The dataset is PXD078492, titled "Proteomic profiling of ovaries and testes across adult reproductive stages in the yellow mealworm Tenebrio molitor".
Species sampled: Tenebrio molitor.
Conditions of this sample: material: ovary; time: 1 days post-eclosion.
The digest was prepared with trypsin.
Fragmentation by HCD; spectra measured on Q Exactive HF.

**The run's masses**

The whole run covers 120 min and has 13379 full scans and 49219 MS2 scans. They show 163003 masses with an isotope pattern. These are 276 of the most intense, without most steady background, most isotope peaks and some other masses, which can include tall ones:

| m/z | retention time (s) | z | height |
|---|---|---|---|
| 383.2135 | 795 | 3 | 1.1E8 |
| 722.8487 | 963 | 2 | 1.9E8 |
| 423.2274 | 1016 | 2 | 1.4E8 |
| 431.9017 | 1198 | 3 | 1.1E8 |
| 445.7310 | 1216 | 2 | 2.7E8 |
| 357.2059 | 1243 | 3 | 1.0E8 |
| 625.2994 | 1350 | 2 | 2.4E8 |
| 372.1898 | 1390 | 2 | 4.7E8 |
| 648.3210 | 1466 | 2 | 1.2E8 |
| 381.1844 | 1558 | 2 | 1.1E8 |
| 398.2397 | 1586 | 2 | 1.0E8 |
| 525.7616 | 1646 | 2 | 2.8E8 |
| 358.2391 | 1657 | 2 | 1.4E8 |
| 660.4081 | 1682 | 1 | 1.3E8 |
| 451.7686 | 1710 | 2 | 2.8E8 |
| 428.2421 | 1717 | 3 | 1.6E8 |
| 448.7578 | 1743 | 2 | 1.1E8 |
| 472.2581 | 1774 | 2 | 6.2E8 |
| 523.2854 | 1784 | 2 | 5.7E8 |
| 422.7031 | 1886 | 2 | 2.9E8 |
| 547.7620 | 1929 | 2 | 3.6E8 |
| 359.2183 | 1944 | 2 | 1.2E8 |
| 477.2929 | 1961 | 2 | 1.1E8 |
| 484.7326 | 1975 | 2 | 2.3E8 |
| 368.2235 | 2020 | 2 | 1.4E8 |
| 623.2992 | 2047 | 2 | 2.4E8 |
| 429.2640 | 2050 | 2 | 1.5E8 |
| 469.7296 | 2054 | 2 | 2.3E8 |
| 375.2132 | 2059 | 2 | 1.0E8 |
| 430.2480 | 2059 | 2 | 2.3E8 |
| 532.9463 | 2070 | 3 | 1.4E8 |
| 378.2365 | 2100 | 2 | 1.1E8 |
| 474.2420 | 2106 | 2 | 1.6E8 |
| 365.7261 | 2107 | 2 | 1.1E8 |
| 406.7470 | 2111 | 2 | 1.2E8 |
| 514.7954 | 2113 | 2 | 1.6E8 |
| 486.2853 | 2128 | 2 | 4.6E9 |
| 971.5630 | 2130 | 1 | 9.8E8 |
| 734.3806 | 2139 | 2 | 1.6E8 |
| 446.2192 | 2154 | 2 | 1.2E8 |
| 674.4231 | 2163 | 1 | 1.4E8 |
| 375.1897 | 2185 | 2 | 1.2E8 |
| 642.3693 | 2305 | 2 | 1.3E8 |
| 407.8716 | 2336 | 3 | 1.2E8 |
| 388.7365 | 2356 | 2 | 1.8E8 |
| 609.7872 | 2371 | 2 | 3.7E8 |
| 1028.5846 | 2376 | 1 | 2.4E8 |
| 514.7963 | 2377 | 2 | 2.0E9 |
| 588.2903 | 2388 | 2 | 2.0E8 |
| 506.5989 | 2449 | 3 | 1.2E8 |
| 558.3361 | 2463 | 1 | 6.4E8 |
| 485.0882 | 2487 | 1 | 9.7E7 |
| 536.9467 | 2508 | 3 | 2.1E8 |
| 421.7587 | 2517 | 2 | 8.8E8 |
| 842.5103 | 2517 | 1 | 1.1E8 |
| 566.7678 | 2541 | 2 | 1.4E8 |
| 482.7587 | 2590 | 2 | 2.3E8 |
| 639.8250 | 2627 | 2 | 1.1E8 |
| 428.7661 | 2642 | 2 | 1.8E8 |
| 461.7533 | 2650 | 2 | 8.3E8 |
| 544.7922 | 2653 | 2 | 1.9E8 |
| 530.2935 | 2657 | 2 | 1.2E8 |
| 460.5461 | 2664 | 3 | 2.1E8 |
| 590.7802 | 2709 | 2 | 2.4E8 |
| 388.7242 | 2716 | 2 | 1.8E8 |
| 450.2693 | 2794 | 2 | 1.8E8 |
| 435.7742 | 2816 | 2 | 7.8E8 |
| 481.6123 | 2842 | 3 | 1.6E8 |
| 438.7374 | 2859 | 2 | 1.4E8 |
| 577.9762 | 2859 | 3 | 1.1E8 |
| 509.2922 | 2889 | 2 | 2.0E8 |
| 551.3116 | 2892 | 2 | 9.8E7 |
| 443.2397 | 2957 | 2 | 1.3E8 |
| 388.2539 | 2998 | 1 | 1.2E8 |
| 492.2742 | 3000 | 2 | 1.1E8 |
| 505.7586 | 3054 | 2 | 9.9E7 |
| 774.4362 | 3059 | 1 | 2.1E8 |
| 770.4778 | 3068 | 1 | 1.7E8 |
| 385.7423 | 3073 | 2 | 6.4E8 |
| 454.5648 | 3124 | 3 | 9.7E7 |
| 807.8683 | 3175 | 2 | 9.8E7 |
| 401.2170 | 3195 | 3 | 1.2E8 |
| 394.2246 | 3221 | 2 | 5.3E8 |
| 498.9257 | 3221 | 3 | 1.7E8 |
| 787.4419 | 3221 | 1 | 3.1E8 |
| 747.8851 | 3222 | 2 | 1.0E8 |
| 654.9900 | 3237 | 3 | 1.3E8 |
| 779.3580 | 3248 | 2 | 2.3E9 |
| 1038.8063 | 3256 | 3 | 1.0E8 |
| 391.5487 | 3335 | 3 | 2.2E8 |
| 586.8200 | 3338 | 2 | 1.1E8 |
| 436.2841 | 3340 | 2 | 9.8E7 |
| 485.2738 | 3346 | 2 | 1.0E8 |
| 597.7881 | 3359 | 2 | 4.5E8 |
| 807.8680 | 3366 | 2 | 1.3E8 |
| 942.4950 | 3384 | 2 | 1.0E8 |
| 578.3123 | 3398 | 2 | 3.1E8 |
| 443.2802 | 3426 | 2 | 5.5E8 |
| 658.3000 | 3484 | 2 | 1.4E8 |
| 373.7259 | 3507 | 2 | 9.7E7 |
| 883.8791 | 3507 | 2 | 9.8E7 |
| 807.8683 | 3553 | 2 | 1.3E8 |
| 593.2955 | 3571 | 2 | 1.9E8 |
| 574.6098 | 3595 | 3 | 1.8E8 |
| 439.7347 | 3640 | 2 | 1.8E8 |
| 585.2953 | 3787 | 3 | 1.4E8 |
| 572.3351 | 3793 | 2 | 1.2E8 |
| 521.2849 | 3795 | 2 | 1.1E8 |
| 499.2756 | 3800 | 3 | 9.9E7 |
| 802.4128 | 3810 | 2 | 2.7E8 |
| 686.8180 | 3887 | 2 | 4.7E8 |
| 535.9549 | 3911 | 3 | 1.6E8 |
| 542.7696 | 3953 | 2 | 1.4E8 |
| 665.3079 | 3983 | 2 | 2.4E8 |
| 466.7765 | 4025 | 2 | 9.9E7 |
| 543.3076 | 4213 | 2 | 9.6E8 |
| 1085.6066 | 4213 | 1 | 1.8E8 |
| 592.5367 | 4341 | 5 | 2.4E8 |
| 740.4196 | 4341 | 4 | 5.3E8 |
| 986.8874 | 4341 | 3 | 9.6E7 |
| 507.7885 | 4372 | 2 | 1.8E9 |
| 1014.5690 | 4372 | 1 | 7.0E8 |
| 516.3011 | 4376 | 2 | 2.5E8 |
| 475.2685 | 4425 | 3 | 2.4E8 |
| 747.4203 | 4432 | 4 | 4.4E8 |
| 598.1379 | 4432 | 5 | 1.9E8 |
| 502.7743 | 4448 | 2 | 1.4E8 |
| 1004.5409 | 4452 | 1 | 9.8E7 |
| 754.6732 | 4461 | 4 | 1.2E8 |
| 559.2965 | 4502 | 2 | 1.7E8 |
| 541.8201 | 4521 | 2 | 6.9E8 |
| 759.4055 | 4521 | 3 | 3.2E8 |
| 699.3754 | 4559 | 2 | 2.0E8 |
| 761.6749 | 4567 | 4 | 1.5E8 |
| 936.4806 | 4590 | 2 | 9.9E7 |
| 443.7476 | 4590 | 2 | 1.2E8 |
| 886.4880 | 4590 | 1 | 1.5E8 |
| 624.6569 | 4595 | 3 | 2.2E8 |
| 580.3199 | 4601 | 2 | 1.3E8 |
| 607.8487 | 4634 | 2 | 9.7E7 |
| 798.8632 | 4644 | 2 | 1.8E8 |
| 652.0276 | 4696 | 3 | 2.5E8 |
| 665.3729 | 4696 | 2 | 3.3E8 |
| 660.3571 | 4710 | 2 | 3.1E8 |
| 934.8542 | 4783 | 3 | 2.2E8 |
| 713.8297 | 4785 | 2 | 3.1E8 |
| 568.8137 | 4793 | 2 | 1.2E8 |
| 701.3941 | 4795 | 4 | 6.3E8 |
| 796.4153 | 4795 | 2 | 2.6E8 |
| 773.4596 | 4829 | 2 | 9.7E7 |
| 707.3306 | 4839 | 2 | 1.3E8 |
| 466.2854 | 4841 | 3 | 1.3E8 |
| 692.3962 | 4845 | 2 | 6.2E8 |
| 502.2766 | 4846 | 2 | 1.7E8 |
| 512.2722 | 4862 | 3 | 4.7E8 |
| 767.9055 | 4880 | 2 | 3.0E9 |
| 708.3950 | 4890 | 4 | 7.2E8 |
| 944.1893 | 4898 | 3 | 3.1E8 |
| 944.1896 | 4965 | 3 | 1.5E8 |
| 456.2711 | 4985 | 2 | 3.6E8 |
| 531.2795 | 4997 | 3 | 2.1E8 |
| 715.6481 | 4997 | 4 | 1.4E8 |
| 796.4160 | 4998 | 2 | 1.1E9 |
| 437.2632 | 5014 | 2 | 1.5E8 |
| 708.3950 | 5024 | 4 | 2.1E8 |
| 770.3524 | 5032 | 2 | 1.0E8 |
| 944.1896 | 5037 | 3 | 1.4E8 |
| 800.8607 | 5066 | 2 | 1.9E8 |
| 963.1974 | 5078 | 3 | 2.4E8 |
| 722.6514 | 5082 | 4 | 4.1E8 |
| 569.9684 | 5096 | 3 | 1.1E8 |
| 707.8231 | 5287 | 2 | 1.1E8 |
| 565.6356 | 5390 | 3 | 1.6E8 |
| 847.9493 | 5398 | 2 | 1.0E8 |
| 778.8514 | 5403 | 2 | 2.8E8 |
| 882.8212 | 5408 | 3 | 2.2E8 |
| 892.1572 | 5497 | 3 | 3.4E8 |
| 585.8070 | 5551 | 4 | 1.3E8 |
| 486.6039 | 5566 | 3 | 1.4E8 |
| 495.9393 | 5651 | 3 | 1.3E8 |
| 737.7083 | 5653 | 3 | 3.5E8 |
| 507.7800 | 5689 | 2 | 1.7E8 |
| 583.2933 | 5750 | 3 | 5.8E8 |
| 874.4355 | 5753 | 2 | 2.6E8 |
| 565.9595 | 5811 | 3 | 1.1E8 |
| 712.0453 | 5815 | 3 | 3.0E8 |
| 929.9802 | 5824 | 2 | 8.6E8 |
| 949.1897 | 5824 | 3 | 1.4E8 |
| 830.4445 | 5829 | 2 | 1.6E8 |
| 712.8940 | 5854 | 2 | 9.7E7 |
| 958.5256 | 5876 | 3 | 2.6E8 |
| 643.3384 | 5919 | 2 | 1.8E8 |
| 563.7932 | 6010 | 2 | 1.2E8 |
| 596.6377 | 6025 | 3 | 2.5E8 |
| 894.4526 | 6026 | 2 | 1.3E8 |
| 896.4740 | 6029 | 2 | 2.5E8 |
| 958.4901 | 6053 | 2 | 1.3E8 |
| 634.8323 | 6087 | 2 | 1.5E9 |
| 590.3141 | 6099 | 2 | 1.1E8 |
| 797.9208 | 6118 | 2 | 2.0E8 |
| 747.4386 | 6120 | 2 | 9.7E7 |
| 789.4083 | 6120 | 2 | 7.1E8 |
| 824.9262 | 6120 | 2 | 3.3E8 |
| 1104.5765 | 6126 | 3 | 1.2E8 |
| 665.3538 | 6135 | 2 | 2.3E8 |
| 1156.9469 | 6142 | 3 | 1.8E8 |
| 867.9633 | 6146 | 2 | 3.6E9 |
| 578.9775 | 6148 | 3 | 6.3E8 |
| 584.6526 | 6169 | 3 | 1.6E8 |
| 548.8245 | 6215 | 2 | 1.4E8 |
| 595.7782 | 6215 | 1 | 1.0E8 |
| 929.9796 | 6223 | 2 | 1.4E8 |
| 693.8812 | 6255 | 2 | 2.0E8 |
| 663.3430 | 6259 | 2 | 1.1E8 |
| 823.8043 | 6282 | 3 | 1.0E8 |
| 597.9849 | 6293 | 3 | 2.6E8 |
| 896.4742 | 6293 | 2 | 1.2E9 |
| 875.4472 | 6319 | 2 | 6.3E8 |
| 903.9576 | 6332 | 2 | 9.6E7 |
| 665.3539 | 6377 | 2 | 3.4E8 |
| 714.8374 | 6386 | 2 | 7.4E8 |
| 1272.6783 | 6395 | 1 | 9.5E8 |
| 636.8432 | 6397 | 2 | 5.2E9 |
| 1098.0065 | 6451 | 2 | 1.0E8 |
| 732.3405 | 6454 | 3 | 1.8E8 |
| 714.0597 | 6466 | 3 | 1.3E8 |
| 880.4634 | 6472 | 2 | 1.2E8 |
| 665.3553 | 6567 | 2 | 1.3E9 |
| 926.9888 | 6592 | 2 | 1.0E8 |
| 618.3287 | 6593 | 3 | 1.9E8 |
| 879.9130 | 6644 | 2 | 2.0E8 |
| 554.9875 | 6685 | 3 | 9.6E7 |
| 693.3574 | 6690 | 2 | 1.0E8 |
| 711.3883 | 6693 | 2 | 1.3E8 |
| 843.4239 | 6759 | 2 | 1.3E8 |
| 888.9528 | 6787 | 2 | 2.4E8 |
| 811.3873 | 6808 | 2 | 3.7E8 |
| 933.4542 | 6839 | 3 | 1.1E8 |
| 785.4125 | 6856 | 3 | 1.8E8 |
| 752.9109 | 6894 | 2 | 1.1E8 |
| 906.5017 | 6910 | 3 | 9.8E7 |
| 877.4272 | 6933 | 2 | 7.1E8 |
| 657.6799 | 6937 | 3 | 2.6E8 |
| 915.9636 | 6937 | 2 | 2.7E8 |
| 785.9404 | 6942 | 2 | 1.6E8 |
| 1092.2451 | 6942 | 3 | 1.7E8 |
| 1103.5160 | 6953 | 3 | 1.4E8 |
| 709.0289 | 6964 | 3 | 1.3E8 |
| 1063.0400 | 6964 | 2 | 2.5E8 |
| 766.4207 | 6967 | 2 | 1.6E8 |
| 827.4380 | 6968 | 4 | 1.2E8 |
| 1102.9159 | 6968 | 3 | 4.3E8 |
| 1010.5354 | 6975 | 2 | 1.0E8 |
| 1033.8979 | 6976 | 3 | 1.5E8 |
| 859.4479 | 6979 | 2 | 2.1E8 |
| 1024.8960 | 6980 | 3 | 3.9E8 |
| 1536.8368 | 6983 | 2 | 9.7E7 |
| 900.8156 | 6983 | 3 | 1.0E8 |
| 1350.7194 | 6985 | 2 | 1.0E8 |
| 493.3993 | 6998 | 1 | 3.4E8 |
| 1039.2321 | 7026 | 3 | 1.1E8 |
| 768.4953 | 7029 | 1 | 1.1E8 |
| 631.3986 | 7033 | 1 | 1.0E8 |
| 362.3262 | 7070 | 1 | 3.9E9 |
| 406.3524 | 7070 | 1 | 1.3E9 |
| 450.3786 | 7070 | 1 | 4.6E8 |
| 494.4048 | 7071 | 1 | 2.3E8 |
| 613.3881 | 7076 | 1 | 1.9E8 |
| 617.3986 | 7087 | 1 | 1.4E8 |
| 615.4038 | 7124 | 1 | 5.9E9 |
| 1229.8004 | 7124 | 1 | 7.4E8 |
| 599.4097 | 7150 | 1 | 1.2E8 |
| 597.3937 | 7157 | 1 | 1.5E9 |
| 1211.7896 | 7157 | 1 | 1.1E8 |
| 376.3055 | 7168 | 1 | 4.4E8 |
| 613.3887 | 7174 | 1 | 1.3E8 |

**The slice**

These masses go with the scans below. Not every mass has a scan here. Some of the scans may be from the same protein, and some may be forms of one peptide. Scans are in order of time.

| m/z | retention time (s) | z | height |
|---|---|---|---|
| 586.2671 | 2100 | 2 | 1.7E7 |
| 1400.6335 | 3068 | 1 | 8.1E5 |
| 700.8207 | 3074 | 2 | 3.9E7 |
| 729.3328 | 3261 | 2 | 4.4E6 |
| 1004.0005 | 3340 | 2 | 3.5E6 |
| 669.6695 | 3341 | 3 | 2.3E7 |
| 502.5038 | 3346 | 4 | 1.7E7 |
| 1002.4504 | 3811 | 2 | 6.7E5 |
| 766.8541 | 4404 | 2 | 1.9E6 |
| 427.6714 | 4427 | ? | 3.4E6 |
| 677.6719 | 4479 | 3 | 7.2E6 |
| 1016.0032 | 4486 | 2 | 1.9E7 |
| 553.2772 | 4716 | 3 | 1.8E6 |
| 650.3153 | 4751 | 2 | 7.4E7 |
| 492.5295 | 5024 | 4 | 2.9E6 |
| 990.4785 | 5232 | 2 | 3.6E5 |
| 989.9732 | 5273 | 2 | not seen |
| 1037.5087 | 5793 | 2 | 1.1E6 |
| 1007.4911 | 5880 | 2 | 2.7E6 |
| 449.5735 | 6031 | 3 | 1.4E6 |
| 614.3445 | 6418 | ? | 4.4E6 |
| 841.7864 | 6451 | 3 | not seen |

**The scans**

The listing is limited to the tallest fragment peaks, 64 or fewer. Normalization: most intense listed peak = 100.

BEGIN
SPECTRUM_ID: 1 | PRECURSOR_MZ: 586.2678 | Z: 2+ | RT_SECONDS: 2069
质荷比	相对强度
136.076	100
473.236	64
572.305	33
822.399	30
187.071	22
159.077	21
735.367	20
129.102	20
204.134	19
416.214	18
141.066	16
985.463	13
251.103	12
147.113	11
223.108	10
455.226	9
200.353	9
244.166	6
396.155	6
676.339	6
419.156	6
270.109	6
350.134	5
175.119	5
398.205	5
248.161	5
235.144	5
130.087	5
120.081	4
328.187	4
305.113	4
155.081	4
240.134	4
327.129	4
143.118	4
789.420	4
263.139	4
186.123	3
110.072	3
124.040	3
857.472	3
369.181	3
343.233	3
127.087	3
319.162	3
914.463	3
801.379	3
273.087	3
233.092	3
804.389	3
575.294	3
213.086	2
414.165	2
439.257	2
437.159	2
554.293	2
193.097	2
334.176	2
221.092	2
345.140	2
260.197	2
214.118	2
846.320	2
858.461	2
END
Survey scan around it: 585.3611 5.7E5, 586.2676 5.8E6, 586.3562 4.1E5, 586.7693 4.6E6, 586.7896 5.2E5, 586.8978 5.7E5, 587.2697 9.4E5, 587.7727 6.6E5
Peptide call: GEYSYVGPDGK
Reliability: confident
From: Uncharacterized protein (GEV33_010524, A0A8J6HDV0)
Annotation:
147.113,y1
204.134,y2
319.162,y3
416.214,y4
473.236,y5
572.305,y6
735.367,y7
822.399,y8
985.463,y9
187.071,b2
350.134,b3
129.102,y1-H2O
130.087,y1-NH3
186.123,y2-H2O
398.205,y4-H2O
455.226,y5-H2O
554.293,y6-H2O
804.389,y8-H2O
419.156,b4-H2O
159.077,a2
127.087,int(GP-CO)
155.081,int(GP)
213.086,int(PD)
223.108,int(YS-CO)
233.092,int(YS-H2O)
235.144,int(YV-CO)
251.103,int(YS)
263.139,int(YV)
270.109,int(GPD)
327.129,int(GPDG)
396.155,int(YSY-H2O)
414.165,int(YSY)
136.076,imm. Y

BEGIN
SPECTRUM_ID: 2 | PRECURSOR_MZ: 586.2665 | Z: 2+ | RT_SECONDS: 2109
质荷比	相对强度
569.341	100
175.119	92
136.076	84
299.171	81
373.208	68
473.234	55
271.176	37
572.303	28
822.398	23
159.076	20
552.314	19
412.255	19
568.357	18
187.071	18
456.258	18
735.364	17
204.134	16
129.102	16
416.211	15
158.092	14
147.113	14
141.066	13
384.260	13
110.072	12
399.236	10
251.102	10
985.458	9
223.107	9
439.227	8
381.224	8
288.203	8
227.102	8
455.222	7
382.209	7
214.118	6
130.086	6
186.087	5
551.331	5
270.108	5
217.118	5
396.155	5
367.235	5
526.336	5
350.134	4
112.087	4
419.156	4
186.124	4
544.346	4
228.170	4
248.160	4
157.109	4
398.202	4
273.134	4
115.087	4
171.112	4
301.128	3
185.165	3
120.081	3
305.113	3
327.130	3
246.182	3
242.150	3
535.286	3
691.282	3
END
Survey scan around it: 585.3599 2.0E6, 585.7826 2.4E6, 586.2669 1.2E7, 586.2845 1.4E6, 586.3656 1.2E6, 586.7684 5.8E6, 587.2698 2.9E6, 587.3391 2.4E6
Same precursor as scan 1. The peaks in common include scan 1's y1, y2, y4, y5, y6, y7, y8 and y9.
Peptide call: GEYSYVGPDGK
Reliability: confident
From: Uncharacterized protein (GEV33_010524, A0A8J6HDV0)
Annotation:
147.113,y1
204.134,y2
416.211,y4
473.234,y5
572.303,y6
735.364,y7
822.398,y8
985.458,y9
187.071,b2
350.134,b3
129.102,y1-H2O
130.086,y1-NH3
186.124,y2-H2O
398.202,y4-H2O
455.222,y5-H2O
419.156,b4-H2O
159.076,a2
270.108,int(GPD)
327.130,int(GPDG)
136.076,imm. Y

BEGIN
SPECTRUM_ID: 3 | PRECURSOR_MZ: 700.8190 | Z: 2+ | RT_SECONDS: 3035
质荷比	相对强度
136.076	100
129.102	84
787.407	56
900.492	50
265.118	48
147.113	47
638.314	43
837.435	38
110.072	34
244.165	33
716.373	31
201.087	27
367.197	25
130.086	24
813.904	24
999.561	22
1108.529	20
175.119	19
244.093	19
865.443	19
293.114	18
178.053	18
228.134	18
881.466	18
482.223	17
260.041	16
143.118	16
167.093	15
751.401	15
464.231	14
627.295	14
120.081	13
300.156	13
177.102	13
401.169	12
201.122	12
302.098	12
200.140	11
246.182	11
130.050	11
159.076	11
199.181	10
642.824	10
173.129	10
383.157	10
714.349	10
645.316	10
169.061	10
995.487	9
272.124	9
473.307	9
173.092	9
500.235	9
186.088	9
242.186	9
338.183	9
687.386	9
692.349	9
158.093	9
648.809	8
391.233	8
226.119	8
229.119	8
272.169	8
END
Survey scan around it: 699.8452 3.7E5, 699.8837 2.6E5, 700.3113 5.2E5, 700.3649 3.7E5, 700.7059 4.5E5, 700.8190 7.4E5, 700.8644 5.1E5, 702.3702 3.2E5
Peptide call: YENENIGVDGYK
Reliability: confident
From: Uncharacterized protein (GEV33_010524, A0A8J6HDV0)
Annotation:
147.113,y1
367.197,y3
482.223,y4
638.314,y6
751.401,y7
865.443,y8
1108.529,y10
293.114,b2
129.102,y1-H2O
130.086,y1-NH3
265.118,a2
272.124,int(GVD)
136.076,imm. Y

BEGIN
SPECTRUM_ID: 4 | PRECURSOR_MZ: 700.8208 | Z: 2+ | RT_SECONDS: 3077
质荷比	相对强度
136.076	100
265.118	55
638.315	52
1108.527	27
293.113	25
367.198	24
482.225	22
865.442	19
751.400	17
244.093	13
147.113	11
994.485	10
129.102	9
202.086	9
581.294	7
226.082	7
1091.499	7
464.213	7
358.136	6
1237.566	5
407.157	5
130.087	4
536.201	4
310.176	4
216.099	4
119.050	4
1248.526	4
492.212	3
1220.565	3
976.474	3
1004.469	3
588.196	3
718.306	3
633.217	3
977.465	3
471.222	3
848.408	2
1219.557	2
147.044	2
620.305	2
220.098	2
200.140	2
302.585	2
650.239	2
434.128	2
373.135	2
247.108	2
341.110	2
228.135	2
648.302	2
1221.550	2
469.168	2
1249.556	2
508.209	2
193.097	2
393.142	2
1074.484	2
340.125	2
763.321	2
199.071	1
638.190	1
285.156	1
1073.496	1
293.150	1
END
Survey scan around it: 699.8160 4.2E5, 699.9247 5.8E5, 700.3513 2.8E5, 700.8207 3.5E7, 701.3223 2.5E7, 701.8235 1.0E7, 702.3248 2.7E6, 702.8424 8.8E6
The same precursor as scan 3. Recurring here: that scan's b2, y1, y3, y4, y6, y7, y8 and y10.
Peptide call: YENENIGVDGYK
Reliability: confident
From: Uncharacterized protein (GEV33_010524, A0A8J6HDV0)
Annotation:
147.113,y1
310.176,y2
367.198,y3
482.225,y4
581.294,y5
638.315,y6
751.400,y7
865.442,y8
994.485,y9
1108.527,y10
1237.566,y11
293.113,b2
407.157,b3
536.201,b4
650.239,b5
763.321,b6
129.102,y1-H2O
130.087,y1-NH3
293.150,y2-NH3
464.213,y4-H2O
620.305,y6-H2O
848.408,y8-NH3
976.474,y9-H2O
977.465,y9-NH3
1091.499,y10-NH3
1219.557,y11-H2O
633.217,b5-NH3
265.118,a2
200.140,int(NI-CO)
216.099,int(EN-CO)
226.082,int(EN-H2O)
228.135,int(NI)
244.093,int(EN)
285.156,int(NIG)
340.125,int(NEN-H2O)
358.136,int(NEN)
373.135,int(ENE)
471.222,int(NENI)
136.076,imm. Y
1220.565,y11-H2O M+1

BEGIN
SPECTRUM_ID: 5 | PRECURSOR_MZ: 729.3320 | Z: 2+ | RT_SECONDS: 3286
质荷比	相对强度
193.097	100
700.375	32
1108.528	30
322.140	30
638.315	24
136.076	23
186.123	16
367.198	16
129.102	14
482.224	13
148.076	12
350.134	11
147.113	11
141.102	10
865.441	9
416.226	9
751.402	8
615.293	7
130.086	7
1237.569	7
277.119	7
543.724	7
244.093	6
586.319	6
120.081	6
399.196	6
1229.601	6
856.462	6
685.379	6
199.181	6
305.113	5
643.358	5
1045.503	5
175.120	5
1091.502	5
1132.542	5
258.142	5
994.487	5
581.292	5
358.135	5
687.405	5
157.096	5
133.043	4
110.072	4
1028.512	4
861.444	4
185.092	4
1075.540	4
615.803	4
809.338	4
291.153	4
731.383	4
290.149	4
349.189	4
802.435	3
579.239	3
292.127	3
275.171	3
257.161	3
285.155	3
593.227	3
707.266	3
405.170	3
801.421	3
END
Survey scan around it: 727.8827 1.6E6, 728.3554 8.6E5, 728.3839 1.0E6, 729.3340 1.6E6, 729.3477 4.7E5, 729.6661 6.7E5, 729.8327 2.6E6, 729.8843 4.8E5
Against scan 4, the neutral mass is about 57.02 Da heavier. Shared peaks include scan 4's y4, y5, y6, y7, y8, y9, y10 and y11. Moved by the same mass: that scan's b2 to 350.134, b4 to 593.227, b5 to 707.266.
Peptide call: (cam)-YENENIGVDGYK
Reliability: fairly confident
From: Uncharacterized protein (GEV33_010524, A0A8J6HDV0)
Annotation:
147.113,y1
367.198,y3
482.224,y4
581.292,y5
638.315,y6
751.402,y7
865.441,y8
994.487,y9
1108.528,y10
1237.569,y11
350.134,b2
593.227,b4
707.266,b5
129.102,y1-H2O
130.086,y1-NH3
349.189,y3-H2O
1091.502,y10-NH3
193.097,a1
322.140,a2
157.096,int(GV)
244.093,int(EN)
285.155,int(NIG)
358.135,int(NEN)
136.076,imm. Y

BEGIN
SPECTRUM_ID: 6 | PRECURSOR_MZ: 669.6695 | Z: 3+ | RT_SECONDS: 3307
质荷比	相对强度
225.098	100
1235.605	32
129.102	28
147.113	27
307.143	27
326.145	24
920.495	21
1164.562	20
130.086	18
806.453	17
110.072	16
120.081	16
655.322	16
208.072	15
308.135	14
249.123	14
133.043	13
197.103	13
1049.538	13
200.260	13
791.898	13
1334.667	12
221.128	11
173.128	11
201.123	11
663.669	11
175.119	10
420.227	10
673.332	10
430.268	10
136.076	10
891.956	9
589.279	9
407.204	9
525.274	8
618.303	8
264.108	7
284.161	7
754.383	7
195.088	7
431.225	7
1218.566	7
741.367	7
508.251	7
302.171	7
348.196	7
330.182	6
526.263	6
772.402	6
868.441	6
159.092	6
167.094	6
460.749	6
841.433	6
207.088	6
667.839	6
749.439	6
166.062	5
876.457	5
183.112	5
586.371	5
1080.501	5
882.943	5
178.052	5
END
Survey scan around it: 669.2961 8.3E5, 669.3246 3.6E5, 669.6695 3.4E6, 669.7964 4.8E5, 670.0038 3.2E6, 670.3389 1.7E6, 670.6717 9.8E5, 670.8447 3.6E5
Peptide call: SHTVTFVADENGYRPSVK
Reliability: confident
From: Uncharacterized protein (GEV33_010524, A0A8J6HDV0)
Annotation:
147.113,y1
430.268,y4
586.371,y5
749.439,y6
806.453,y7
920.495,y8
460.749,y8 2+
1049.538,y9
525.274,y9 2+
1164.562,y10
1235.605,y11
618.303,y11 2+
1334.667,y12
667.839,y12 2+
741.367,y13 2+
791.898,y14 2+
841.433,y15 2+
891.956,y16 2+
225.098,b2
326.145,b3
526.263,b5
673.332,b6
772.402,b7
129.102,y1-H2O
130.086,y1-NH3
1218.566,y11-NH3
882.943,y16-H2O 2+
207.088,b2-H2O
308.135,b3-H2O
407.204,b4-H2O
508.251,b5-H2O
655.322,b6-H2O
754.383,b7-H2O
197.103,a2
663.669,p-H2O 3+
173.128,int(TV-CO)
183.112,int(TV-H2O)
201.123,int(TV)
221.128,int(TF-CO)
249.123,int(TF)
284.161,int(PSV)
302.171,int(TVT)
110.072,imm. H
120.081,imm. F
136.076,imm. Y

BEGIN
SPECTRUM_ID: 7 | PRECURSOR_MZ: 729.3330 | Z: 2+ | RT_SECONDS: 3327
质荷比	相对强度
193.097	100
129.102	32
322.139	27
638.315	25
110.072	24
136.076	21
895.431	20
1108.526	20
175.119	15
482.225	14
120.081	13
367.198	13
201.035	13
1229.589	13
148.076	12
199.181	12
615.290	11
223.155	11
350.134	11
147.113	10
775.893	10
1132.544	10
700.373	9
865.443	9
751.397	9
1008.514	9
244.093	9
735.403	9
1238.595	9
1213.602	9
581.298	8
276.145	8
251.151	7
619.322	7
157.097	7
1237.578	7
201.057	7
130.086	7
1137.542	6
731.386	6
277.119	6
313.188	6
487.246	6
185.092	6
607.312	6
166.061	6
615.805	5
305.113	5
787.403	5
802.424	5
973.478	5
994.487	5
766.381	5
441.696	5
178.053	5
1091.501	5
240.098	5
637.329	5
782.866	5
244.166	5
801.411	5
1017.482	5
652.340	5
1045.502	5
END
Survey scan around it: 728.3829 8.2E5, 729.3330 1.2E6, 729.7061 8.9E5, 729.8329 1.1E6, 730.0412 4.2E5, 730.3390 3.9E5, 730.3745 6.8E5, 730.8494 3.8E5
The same precursor as scan 5. Recurring here: scan 5's y4, y5, y6, y7, y8, y9, y10 and y11.
Peptide call: (cam)-YENENIGVDGYK
Reliability: leaning
Other candidates: YE(cam)NENIGVDGYK, doubtful
From: Uncharacterized protein (GEV33_010524, A0A8J6HDV0)
Annotation, taking the likeliest candidate:
147.113,y1
367.198,y3
482.225,y4
581.298,y5
638.315,y6
751.397,y7
865.443,y8
994.487,y9
1108.526,y10
1237.578,y11
350.134,b2
129.102,y1-H2O
130.086,y1-NH3
1091.501,y10-NH3
193.097,a1
322.139,a2
157.097,int(GV)
244.093,int(EN)
136.076,imm. Y

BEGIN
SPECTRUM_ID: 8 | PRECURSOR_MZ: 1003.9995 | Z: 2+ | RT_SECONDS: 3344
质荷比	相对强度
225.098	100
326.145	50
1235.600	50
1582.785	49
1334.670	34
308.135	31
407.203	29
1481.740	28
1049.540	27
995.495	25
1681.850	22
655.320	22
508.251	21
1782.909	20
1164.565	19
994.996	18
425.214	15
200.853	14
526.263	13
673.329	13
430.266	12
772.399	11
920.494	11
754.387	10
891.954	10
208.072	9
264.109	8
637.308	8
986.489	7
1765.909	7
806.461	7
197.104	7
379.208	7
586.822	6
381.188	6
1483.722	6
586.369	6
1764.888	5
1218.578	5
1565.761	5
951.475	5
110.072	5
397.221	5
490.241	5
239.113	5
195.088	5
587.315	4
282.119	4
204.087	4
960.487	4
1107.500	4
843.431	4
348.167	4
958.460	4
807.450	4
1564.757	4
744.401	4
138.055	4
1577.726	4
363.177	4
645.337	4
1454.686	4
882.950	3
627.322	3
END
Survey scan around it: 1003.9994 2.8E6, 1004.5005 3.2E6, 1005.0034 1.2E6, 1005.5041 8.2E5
The same neutral mass as scan 6, in a different charge state. The peaks in common include scan 6's y4, y5, y8, y9, y10, y11, y12 and y16 2+.
Peptide call: SHTVTFVADENGYRPSVK
Reliability: confident
From: Uncharacterized protein (GEV33_010524, A0A8J6HDV0)
Annotation:
430.266,y4
586.369,y5
920.494,y8
1049.540,y9
1164.565,y10
1235.600,y11
1334.670,y12
1481.740,y13
1582.785,y14
1681.850,y15
1782.909,y16
891.954,y16 2+
960.487,y17 2+
225.098,b2
326.145,b3
425.214,b4
526.263,b5
673.329,b6
772.399,b7
843.431,b8
958.460,b9
1577.726,b14
1218.578,y11-NH3
1565.761,y14-NH3
1764.888,y16-H2O
882.950,y16-H2O 2+
951.475,y17-H2O 2+
308.135,b3-H2O
407.203,b4-H2O
508.251,b5-H2O
655.320,b6-H2O
754.387,b7-H2O
197.104,a2
397.221,a4
645.337,a6
744.401,a7
994.996,p-H2O 2+
995.495,p-NH3 2+
239.113,int(HT)
110.072,imm. H

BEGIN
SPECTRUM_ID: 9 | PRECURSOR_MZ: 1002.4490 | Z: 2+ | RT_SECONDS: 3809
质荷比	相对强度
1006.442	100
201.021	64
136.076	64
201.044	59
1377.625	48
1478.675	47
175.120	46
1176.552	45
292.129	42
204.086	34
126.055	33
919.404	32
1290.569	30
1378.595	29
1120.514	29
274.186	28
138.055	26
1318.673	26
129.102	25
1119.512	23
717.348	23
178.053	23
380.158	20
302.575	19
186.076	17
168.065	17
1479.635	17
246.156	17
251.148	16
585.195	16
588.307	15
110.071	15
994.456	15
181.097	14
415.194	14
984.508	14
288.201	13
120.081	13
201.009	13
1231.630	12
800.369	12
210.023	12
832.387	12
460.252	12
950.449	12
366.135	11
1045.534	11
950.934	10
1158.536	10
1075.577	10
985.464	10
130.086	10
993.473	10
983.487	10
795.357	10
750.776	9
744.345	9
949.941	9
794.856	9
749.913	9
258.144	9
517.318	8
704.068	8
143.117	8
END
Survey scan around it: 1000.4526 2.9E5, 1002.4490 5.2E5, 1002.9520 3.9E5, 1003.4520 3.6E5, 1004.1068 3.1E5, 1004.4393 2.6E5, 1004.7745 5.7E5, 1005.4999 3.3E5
Peptide call: FSYQTSNGLSSDEQGEVR
Reliability: confident
From: Uncharacterized protein (GEV33_010524, A0A8J6HDV0)
Annotation:
175.120,y1
274.186,y2
460.252,y4
588.307,y5
717.348,y6
832.387,y7
919.404,y8
1006.442,y9
1119.512,y10
1176.552,y11
1290.569,y12
1377.625,y13
1478.675,y14
1158.536,y11-H2O
794.856,y15-H2O 2+
795.357,y15-NH3 2+
380.158,b3-H2O
258.144,int(GLS)
292.129,int(YQ)
120.081,imm. F
136.076,imm. Y
1120.514,y10 M+1

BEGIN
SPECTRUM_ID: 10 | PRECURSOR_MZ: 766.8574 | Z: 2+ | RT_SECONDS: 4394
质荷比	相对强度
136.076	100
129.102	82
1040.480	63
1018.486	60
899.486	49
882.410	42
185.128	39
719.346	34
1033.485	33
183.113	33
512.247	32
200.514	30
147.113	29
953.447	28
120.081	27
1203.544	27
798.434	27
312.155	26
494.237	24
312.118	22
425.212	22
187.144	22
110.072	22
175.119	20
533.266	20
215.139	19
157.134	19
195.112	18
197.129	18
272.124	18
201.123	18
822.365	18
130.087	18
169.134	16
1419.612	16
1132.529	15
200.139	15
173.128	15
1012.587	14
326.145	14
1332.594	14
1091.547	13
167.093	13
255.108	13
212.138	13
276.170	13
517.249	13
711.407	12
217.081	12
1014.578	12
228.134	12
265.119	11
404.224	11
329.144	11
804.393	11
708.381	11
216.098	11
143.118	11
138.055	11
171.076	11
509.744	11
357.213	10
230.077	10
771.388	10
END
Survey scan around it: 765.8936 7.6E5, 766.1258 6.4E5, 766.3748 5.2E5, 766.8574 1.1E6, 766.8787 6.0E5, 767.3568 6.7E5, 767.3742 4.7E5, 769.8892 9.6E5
Peptide call: ISEYSAYWEQTR
Reliability: confident
From: Pyruvate carboxylase (GEV33_011048, A0A8J6HBQ2)
Annotation:
175.119,y1
276.170,y2
404.224,y3
533.266,y4
719.346,y5
882.410,y6
953.447,y7
1040.480,y8
1203.544,y9
1332.594,y10
1419.612,y11
201.123,b2
183.113,b2-H2O
312.155,b3-H2O
173.128,a2
136.076,imm. Y

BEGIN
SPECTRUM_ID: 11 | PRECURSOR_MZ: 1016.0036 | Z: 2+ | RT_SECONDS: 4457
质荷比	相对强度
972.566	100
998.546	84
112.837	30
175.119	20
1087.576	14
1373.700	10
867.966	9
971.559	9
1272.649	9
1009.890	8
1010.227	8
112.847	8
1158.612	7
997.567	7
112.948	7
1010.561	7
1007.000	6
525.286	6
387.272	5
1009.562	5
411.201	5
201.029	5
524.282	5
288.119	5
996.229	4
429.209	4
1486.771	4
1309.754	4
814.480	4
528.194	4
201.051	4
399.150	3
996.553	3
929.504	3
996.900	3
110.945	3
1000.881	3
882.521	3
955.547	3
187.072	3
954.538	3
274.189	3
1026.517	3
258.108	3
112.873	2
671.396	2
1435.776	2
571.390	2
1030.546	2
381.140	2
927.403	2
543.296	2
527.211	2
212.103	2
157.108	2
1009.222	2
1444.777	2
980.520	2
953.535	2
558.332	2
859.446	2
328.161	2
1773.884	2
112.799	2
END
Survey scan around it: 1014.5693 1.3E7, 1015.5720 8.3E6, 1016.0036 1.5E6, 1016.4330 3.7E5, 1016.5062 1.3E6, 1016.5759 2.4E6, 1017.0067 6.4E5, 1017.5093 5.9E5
Peptide call: QETGELTNAGTDNEAIIVR
Reliability: confident
From: Uncharacterized protein (GEV33_010524, A0A8J6HDV0)
Annotation:
175.119,y1
274.189,y2
387.272,y3
571.390,y5
814.480,y7
929.504,y8
1030.546,y9
1087.576,y10
1158.612,y11
1272.649,y12
1373.700,y13
1486.771,y14
1773.884,y17
258.108,b2
157.108,y1-H2O
399.150,b4-NH3
527.211,b5-H2O
528.194,b5-NH3
927.403,b9-NH3
1007.000,p-H2O 2+
288.119,int(ETG)

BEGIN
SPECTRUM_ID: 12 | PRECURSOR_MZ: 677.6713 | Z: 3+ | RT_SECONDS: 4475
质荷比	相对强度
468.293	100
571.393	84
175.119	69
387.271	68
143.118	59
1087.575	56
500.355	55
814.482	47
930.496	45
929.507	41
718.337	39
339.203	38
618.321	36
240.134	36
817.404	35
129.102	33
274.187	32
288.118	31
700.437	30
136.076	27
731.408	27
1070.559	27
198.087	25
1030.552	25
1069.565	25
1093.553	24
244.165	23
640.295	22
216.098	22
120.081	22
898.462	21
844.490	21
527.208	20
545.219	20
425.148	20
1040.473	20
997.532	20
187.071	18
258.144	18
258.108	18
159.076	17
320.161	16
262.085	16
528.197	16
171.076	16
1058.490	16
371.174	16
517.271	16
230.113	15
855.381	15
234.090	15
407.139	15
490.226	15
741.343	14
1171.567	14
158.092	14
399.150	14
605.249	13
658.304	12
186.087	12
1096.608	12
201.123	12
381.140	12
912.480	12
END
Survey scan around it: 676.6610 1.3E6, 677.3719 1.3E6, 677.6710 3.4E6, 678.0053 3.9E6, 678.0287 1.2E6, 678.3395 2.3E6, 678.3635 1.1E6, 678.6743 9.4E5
Same neutral mass as scan 11, at another charge and at about the same time. Shared peaks include that scan's y1, y2, y3, y5, y7, y8, y9 and y10.
Peptide call: QETGELTNAGTDNEAIIVR
Reliability: confident
From: Uncharacterized protein (GEV33_010524, A0A8J6HDV0)
Annotation:
175.119,y1
274.187,y2
387.271,y3
500.355,y4
571.393,y5
700.437,y6
814.482,y7
929.507,y8
1030.552,y9
1087.575,y10
258.108,b2
545.219,b5
658.304,b6
158.092,y1-NH3
912.480,y8-NH3
1069.565,y10-H2O
399.150,b4-NH3
527.208,b5-H2O
528.197,b5-NH3
640.295,b6-H2O
741.343,b7-H2O
855.381,b8-H2O
230.113,a2
159.076,int(TG)
186.087,int(NA)
187.071,int(GE)
198.087,int(TN-H2O)
216.098,int(TN)
288.118,int(ETG)

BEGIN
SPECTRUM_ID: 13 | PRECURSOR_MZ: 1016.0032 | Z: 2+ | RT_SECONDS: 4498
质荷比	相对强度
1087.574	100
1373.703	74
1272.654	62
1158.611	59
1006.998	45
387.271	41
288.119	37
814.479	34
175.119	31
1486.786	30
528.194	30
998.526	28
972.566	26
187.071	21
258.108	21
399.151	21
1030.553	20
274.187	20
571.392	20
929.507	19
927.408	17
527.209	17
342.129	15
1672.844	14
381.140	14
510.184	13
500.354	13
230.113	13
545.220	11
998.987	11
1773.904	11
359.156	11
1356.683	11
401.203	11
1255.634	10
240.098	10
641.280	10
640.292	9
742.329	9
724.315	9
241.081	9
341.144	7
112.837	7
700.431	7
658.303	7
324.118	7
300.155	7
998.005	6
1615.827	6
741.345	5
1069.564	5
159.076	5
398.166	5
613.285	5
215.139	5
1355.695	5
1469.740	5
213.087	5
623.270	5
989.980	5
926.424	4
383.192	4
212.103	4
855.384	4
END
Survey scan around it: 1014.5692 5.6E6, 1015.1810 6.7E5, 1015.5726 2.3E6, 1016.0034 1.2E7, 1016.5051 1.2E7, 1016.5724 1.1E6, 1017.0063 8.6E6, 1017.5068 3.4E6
The same neutral mass as scan 12, in a different charge state and at about the same time. The peaks in common include scan 12's y3, y4, y5, y6, y7, y8, y9 and y10.
Peptide call: QETGELTNAGTDNEAIIVR
Reliability: confident
From: Uncharacterized protein (GEV33_010524, A0A8J6HDV0)
Annotation:
175.119,y1
274.187,y2
387.271,y3
500.354,y4
571.392,y5
700.431,y6
814.479,y7
929.507,y8
1030.553,y9
1087.574,y10
1158.611,y11
1272.654,y12
1373.703,y13
1486.786,y14
1615.827,y15
1672.844,y16
1773.904,y17
258.108,b2
359.156,b3
545.220,b5
658.303,b6
1069.564,y10-H2O
1255.634,y12-NH3
1355.695,y13-H2O
1356.683,y13-NH3
240.098,b2-H2O
241.081,b2-NH3
341.144,b3-H2O
342.129,b3-NH3
398.166,b4-H2O
399.151,b4-NH3
527.209,b5-H2O
528.194,b5-NH3
640.292,b6-H2O
641.280,b6-NH3
741.345,b7-H2O
742.329,b7-NH3
855.384,b8-H2O
926.424,b9-H2O
927.408,b9-NH3
230.113,a2
1006.998,p-H2O 2+
159.076,int(TG)
187.071,int(GE)
215.139,int(LT)
288.119,int(ETG)
300.155,int(GEL)
401.203,int(TGEL)

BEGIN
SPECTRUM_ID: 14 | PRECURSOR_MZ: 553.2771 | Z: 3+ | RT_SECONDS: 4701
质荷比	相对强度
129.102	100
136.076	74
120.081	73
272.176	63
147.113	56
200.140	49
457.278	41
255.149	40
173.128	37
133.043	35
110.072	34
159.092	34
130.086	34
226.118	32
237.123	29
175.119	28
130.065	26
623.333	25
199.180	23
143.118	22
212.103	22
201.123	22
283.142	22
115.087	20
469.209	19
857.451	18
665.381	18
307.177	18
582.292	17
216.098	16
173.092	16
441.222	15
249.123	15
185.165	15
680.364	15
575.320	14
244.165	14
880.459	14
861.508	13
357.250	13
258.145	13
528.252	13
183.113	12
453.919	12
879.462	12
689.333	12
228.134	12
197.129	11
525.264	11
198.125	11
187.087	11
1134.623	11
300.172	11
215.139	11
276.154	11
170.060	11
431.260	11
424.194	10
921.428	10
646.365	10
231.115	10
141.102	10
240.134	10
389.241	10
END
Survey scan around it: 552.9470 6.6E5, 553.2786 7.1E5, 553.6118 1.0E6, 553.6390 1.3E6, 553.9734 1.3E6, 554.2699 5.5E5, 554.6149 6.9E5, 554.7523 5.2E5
Peptide call: EFLAFKENYGPVDK at M+1
Reliability: doubtful
From: Pyruvate carboxylase (GEV33_011048, A0A8J6HBQ2), if the peptide is right
Annotation:
147.113,y1
258.145,y5 2+
921.428,y8
525.264,y9 2+
129.102,y1-H2O
130.086,y1-NH3
689.333,b12-H2O 2+
249.123,a2
120.081,imm. F
136.076,imm. Y

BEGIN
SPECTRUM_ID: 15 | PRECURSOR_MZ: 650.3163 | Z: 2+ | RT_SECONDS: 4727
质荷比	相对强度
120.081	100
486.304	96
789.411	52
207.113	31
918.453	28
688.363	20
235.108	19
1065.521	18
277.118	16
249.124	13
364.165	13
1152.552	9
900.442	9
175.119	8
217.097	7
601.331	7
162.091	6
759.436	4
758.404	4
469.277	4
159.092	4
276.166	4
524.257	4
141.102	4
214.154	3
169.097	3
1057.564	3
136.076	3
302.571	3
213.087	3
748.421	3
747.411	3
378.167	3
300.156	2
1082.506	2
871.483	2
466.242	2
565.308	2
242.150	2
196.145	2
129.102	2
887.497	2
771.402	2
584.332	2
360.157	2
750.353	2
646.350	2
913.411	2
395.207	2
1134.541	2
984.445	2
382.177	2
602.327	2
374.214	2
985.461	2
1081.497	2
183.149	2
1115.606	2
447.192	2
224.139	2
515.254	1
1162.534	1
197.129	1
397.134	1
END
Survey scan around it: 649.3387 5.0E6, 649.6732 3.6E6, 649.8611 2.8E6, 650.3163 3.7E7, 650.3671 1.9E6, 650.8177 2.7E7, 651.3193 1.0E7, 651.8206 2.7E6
Peptide call: FSFETSDPITR
Reliability: confident
From: Uncharacterized protein (GEV33_010524, A0A8J6HDV0)
Annotation:
175.119,y1
276.166,y2
486.304,y4
601.331,y5
688.363,y6
789.411,y7
395.207,y7 2+
918.453,y8
1065.521,y9
1152.552,y10
235.108,b2
382.177,b3
469.277,y4-NH3
771.402,y7-H2O
900.442,y8-H2O
524.257,y9-H2O 2+
1134.541,y10-H2O
217.097,b2-H2O
364.165,b3-H2O
207.113,a2
213.087,int(DP)
249.124,int(FE-CO)
277.118,int(FE)
360.157,int(FET-H2O)
378.167,int(FET)
120.081,imm. F

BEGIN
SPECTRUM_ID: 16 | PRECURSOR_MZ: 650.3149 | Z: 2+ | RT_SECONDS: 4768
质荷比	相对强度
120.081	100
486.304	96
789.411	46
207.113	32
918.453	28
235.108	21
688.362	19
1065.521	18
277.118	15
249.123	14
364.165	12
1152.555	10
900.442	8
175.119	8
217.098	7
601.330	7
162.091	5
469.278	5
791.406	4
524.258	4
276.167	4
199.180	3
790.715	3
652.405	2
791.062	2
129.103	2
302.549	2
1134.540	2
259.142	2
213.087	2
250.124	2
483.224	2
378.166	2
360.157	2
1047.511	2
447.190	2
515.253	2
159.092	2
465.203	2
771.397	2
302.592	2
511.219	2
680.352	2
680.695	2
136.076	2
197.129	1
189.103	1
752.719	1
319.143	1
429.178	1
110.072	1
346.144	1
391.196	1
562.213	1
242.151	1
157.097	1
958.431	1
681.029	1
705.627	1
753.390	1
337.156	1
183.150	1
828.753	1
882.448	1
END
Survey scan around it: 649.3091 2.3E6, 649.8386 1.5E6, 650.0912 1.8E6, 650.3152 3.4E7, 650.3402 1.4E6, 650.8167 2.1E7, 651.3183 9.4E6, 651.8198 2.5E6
The same precursor as scan 15. Recurring here: scan 15's y2, y4, y5, y6, y7, y8, y9 and y10.
Peptide call: FSFETSDPITR
Reliability: confident
From: Uncharacterized protein (GEV33_010524, A0A8J6HDV0)
Annotation:
175.119,y1
276.167,y2
486.304,y4
601.330,y5
688.362,y6
789.411,y7
918.453,y8
1065.521,y9
1152.555,y10
235.108,b2
511.219,b4
259.142,y2-NH3
469.278,y4-NH3
771.397,y7-H2O
900.442,y8-H2O
1047.511,y9-H2O
524.258,y9-H2O 2+
1134.540,y10-H2O
217.098,b2-H2O
364.165,b3-H2O
207.113,a2
483.224,a4
213.087,int(DP)
249.123,int(FE-CO)
277.118,int(FE)
360.157,int(FET-H2O)
378.166,int(FET)
120.081,imm. F

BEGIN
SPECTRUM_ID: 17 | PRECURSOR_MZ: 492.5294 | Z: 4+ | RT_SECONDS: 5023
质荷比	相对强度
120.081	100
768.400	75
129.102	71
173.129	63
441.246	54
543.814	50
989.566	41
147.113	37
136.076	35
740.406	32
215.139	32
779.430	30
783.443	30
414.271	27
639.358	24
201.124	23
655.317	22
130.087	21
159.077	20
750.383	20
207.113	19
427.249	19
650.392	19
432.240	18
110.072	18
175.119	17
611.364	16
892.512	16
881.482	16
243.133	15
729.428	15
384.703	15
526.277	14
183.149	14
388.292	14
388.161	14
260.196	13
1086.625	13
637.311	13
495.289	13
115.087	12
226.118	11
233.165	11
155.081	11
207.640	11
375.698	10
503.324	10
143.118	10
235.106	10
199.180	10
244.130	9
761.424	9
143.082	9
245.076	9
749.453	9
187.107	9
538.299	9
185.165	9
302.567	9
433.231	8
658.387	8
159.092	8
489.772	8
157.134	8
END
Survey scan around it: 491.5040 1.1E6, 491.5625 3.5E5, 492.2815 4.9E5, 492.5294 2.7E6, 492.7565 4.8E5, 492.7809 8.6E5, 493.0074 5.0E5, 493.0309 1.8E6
Peptide call: IEGRPGASLPPLEFDKLK
Reliability: confident
From: Pyruvate carboxylase (GEV33_011048, A0A8J6HBQ2)
Annotation:
147.113,y1
260.196,y2
388.292,y3
503.324,y4
650.392,y5
779.430,y6
892.512,y7
989.566,y8
495.289,y8 2+
1086.625,y9
543.814,y9 2+
243.133,b2
768.400,b8
384.703,b8 2+
881.482,b9
441.246,b9 2+
489.772,b10 2+
538.299,b11 2+
129.102,y1-H2O
130.087,y1-NH3
761.424,y6-H2O
750.383,b8-H2O
375.698,b8-H2O 2+
432.240,b9-H2O 2+
215.139,a2
740.406,a8
155.081,int(PG)
159.077,int(AS)
173.129,int(SL-CO)
201.124,int(SL)
226.118,int(PGA)
244.130,int(DK)
120.081,imm. F

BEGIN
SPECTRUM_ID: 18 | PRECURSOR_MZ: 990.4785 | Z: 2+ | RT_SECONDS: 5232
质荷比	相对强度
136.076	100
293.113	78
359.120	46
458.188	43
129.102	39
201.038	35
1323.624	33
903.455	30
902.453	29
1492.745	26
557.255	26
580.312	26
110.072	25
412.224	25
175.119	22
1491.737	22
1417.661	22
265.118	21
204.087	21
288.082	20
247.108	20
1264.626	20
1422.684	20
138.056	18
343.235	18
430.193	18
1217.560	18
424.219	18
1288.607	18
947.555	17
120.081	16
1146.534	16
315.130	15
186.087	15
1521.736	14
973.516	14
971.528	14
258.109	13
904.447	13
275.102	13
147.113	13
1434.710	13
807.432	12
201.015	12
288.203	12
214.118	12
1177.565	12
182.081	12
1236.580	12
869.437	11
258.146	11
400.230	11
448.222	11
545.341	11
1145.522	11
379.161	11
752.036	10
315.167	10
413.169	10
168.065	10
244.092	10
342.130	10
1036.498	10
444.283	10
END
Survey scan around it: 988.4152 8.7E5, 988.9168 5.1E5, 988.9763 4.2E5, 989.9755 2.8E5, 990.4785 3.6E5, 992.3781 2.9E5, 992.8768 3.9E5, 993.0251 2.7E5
Peptide call: DGDAVVVSAENDNIGVGGYK at M+1
Reliability: fairly confident
From: Uncharacterized protein (GEV33_010524, A0A8J6HDV0)
Annotation:
147.113,y1
424.219,y4
580.312,y6
807.432,y8
1036.498,y10
1236.580,y12
1323.624,y13
1422.684,y14
1521.736,y15
288.082,b3
359.120,b4
458.188,b5
557.255,b6
129.102,y1-H2O
904.447,y9-H2O
430.193,a5
214.118,int(GVG)
244.092,int(GDA)
258.146,int(VSA)
315.130,int(AEN)
136.076,imm. Y

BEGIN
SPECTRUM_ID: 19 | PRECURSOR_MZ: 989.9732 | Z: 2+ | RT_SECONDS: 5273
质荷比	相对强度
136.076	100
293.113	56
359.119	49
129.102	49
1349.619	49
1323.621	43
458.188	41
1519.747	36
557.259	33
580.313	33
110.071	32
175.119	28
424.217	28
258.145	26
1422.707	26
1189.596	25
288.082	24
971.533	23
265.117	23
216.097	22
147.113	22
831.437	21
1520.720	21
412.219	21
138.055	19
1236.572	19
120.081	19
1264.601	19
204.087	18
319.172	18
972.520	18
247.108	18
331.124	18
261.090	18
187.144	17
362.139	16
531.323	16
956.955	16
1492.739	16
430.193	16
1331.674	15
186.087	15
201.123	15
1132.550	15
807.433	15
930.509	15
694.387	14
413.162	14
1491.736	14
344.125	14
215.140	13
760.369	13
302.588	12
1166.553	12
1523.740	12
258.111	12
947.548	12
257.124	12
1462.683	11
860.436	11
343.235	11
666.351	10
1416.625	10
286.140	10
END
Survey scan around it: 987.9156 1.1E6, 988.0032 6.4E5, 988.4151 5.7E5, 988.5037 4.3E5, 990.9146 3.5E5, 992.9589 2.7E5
Peptide call: DGDAVVVSAENDNIGVGGYK
Reliability: confident
From: Uncharacterized protein (GEV33_010524, A0A8J6HDV0)
Annotation:
147.113,y1
424.217,y4
580.313,y6
807.433,y8
1236.572,y12
1323.621,y13
1422.707,y14
288.082,b3
359.119,b4
458.188,b5
557.259,b6
129.102,y1-H2O
331.124,a4
430.193,a5
258.145,int(VSA)
286.140,int(DAV)
136.076,imm. Y

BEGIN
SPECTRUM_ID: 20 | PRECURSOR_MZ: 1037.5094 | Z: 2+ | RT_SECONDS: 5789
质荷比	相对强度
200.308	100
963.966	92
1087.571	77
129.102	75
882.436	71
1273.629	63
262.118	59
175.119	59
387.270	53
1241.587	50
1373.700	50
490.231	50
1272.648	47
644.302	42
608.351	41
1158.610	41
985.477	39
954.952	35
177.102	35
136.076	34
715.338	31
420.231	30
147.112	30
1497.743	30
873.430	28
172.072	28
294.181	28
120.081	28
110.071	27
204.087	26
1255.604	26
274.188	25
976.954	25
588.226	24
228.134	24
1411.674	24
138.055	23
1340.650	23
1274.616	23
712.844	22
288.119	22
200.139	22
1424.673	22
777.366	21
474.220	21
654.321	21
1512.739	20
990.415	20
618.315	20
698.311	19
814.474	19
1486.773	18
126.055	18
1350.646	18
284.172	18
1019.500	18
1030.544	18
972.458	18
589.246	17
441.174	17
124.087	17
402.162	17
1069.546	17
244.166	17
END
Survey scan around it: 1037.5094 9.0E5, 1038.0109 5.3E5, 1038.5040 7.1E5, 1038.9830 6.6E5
Relative to scan 11, the neutral mass is about 43.01 Da heavier. The peaks in common include scan 11's y3, y7, y9, y10, y11, y12, y13 and y14.
Peptide call: (carb)-QETGELTNAGTDNEAIIVR
Reliability: fairly confident
From: Uncharacterized protein (GEV33_010524, A0A8J6HDV0)
Annotation:
175.119,y1
274.188,y2
387.270,y3
814.474,y7
1030.544,y9
1087.571,y10
1158.610,y11
1272.648,y12
1373.700,y13
1486.773,y14
172.072,b1
402.162,b3
588.226,b5
1069.546,y10-H2O
1255.604,y12-NH3
441.174,b4-H2O
288.119,int(ETG)

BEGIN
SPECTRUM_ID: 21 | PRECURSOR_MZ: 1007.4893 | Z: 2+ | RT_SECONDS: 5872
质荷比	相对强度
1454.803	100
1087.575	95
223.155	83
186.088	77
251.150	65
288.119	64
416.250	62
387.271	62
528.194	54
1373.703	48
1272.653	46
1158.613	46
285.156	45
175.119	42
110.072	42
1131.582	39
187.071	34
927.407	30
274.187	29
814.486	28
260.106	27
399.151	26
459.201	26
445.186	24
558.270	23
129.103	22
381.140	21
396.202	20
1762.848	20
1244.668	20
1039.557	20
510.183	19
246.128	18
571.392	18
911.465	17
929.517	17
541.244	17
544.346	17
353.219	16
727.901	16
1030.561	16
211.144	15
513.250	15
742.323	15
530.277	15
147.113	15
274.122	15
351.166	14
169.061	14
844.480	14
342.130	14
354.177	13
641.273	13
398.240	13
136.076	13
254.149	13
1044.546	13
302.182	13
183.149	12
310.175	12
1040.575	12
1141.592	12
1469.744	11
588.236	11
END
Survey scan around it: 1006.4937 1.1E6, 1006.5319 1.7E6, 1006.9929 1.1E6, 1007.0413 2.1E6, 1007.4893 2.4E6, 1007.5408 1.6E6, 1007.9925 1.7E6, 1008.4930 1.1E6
Compared with scan 13, the neutral mass is about 17.03 Da lighter. The peaks in common include scan 13's y3, y5, y7, y9, y10, y11, y12 and y13. Shifted by that mass: scan 13's b3 to 342.130, b5 to 528.194, b6 to 641.273.
Peptide call: (pyro)-QETGELTNAGTDNEAIIVR
Reliability: confident
From: Uncharacterized protein (GEV33_010524, A0A8J6HDV0)
Annotation:
175.119,y1
274.187,y2
387.271,y3
571.392,y5
814.486,y7
1030.561,y9
1087.575,y10
1158.613,y11
1272.653,y12
1373.703,y13
342.130,b3
399.151,b4
528.194,b5
641.273,b6
742.323,b7
927.407,b9
1141.592,y11-NH3
381.140,b4-H2O
510.183,b5-H2O
288.119,int(ETG)
Probable co-eluting peptide: GQVC(cam)LPIISAENWKPATK/2 at m/z 1006.54, with y1 147.113, b2 186.088, b3 285.156, y4 416.250, b4 445.186, y5 544.346, b5 558.270, b10 1039.557, y9 1044.546, y10 1131.582, y11 1244.668, y13 1454.803

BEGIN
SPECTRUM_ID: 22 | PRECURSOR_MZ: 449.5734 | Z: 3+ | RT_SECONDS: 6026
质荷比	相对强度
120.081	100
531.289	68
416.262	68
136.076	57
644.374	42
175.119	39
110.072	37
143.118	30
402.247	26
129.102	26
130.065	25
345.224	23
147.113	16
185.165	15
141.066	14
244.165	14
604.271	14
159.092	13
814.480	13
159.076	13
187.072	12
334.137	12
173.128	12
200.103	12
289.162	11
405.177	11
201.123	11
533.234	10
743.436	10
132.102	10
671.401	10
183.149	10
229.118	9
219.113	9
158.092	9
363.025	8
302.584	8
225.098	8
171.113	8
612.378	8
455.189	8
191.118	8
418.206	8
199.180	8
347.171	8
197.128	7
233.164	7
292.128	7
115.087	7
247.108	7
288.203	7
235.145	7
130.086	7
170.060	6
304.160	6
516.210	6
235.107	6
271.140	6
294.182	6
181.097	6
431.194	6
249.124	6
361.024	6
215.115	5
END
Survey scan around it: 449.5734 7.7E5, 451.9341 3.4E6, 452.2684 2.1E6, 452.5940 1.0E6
Peptide call: ADFAQAVIDAGIR
Reliability: confident
From: Pyruvate carboxylase (GEV33_011048, A0A8J6HBQ2)
Annotation:
175.119,y1
288.203,y2
345.224,y3
416.262,y4
531.289,y5
644.374,y6
743.436,y7
814.480,y8
187.072,b2
334.137,b3
405.177,b4
533.234,b5
604.271,b6
158.092,y1-NH3
516.210,b5-NH3
159.076,a2
143.118,int(AV-CO)
171.113,int(AV)
191.118,int(FA-CO)
200.103,int(AQ)
201.123,int(ID-CO)
219.113,int(FA)
229.118,int(ID)
271.140,int(AQA)
347.171,int(FAQ)
418.206,int(FAQA)
120.081,imm. F

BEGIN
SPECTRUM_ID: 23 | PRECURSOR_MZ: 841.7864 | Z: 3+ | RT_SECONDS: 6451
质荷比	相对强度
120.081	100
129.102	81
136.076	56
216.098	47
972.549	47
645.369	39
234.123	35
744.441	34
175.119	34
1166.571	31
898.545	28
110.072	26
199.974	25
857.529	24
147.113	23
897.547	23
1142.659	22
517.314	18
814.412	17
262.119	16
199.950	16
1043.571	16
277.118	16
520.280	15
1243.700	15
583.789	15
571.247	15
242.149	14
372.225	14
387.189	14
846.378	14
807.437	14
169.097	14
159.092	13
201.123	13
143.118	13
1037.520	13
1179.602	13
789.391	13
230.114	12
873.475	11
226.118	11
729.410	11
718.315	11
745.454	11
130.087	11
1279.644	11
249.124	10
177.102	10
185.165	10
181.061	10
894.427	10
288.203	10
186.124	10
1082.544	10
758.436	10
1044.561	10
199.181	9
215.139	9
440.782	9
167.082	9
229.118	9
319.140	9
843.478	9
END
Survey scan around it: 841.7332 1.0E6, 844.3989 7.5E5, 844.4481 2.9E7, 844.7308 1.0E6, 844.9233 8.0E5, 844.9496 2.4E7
Peptide call: LQVEHTVTEEITGIDLVQTQLR at M+1
Reliability: confident
From: Pyruvate carboxylase (GEV33_011048, A0A8J6HBQ2)
Annotation:
175.119,y1
288.203,y2
517.314,y4
645.369,y5
744.441,y6
857.529,y7
972.549,y8
1142.659,y10
1243.700,y11
242.149,b2
807.437,b7
1037.520,b9
1166.571,b10
583.789,b10 2+
1279.644,b11
387.189,int(TGID)
110.072,imm. H

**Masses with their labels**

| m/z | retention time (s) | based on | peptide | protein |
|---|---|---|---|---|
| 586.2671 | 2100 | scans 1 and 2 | GEYSYVGPDGK | Uncharacterized protein (A0A8J6HDV0) |
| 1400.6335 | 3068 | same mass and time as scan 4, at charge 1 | YENENIGVDGYK | Uncharacterized protein (A0A8J6HDV0) |
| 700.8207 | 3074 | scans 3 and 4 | YENENIGVDGYK | Uncharacterized protein (A0A8J6HDV0) |
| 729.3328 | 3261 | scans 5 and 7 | (cam)-YENENIGVDGYK | Uncharacterized protein (A0A8J6HDV0) |
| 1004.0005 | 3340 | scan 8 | SHTVTFVADENGYRPSVK | Uncharacterized protein (A0A8J6HDV0) |
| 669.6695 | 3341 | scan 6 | SHTVTFVADENGYRPSVK | Uncharacterized protein (A0A8J6HDV0) |
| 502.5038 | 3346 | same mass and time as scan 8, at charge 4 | SHTVTFVADENGYRPSVK | Uncharacterized protein (A0A8J6HDV0) |
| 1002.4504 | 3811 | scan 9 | FSYQTSNGLSSDEQGEVR | Uncharacterized protein (A0A8J6HDV0) |
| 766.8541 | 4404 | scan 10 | ISEYSAYWEQTR | Pyruvate carboxylase (A0A8J6HBQ2) |
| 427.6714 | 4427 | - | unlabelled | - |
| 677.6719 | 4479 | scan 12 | QETGELTNAGTDNEAIIVR | Uncharacterized protein (A0A8J6HDV0) |
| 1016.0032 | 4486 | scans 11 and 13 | QETGELTNAGTDNEAIIVR | Uncharacterized protein (A0A8J6HDV0) |
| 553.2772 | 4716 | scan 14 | EFLAFKENYGPVDK at M+1 (only a guess) | Pyruvate carboxylase (A0A8J6HBQ2), if the peptide is right |
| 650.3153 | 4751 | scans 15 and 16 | FSFETSDPITR | Uncharacterized protein (A0A8J6HDV0) |
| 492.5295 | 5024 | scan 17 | IEGRPGASLPPLEFDKLK | Pyruvate carboxylase (A0A8J6HBQ2) |
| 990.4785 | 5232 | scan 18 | DGDAVVVSAENDNIGVGGYK at M+1 | Uncharacterized protein (A0A8J6HDV0) |
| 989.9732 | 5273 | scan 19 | DGDAVVVSAENDNIGVGGYK | Uncharacterized protein (A0A8J6HDV0) |
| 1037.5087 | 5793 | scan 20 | (carb)-QETGELTNAGTDNEAIIVR | Uncharacterized protein (A0A8J6HDV0) |
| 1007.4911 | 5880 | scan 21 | (pyro)-QETGELTNAGTDNEAIIVR | Uncharacterized protein (A0A8J6HDV0) |
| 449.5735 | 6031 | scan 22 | ADFAQAVIDAGIR | Pyruvate carboxylase (A0A8J6HBQ2) |
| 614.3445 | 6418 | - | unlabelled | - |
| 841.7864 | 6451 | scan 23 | LQVEHTVTEEITGIDLVQTQLR at M+1 | Pyruvate carboxylase (A0A8J6HBQ2) |

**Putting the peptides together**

- Scans 1, 2, 3, 4, 5, 6, 7, 8, 9, 11, 12, 13, 15, 16, 18, 19, 20 and 21: 7 peptides of Uncharacterized protein (GEV33_010524, A0A8J6HDV0). These scans cover residues 84-121 and 295-365 of its 1645 residues.
- Scans 10, 17, 22 and 23: 4 peptides of Pyruvate carboxylase (GEV33_011048, A0A8J6HBQ2). These scans cover residues 124-136, 328-349, 831-842 and 974-991 of its 1178 residues. Scan 14 may belong here too.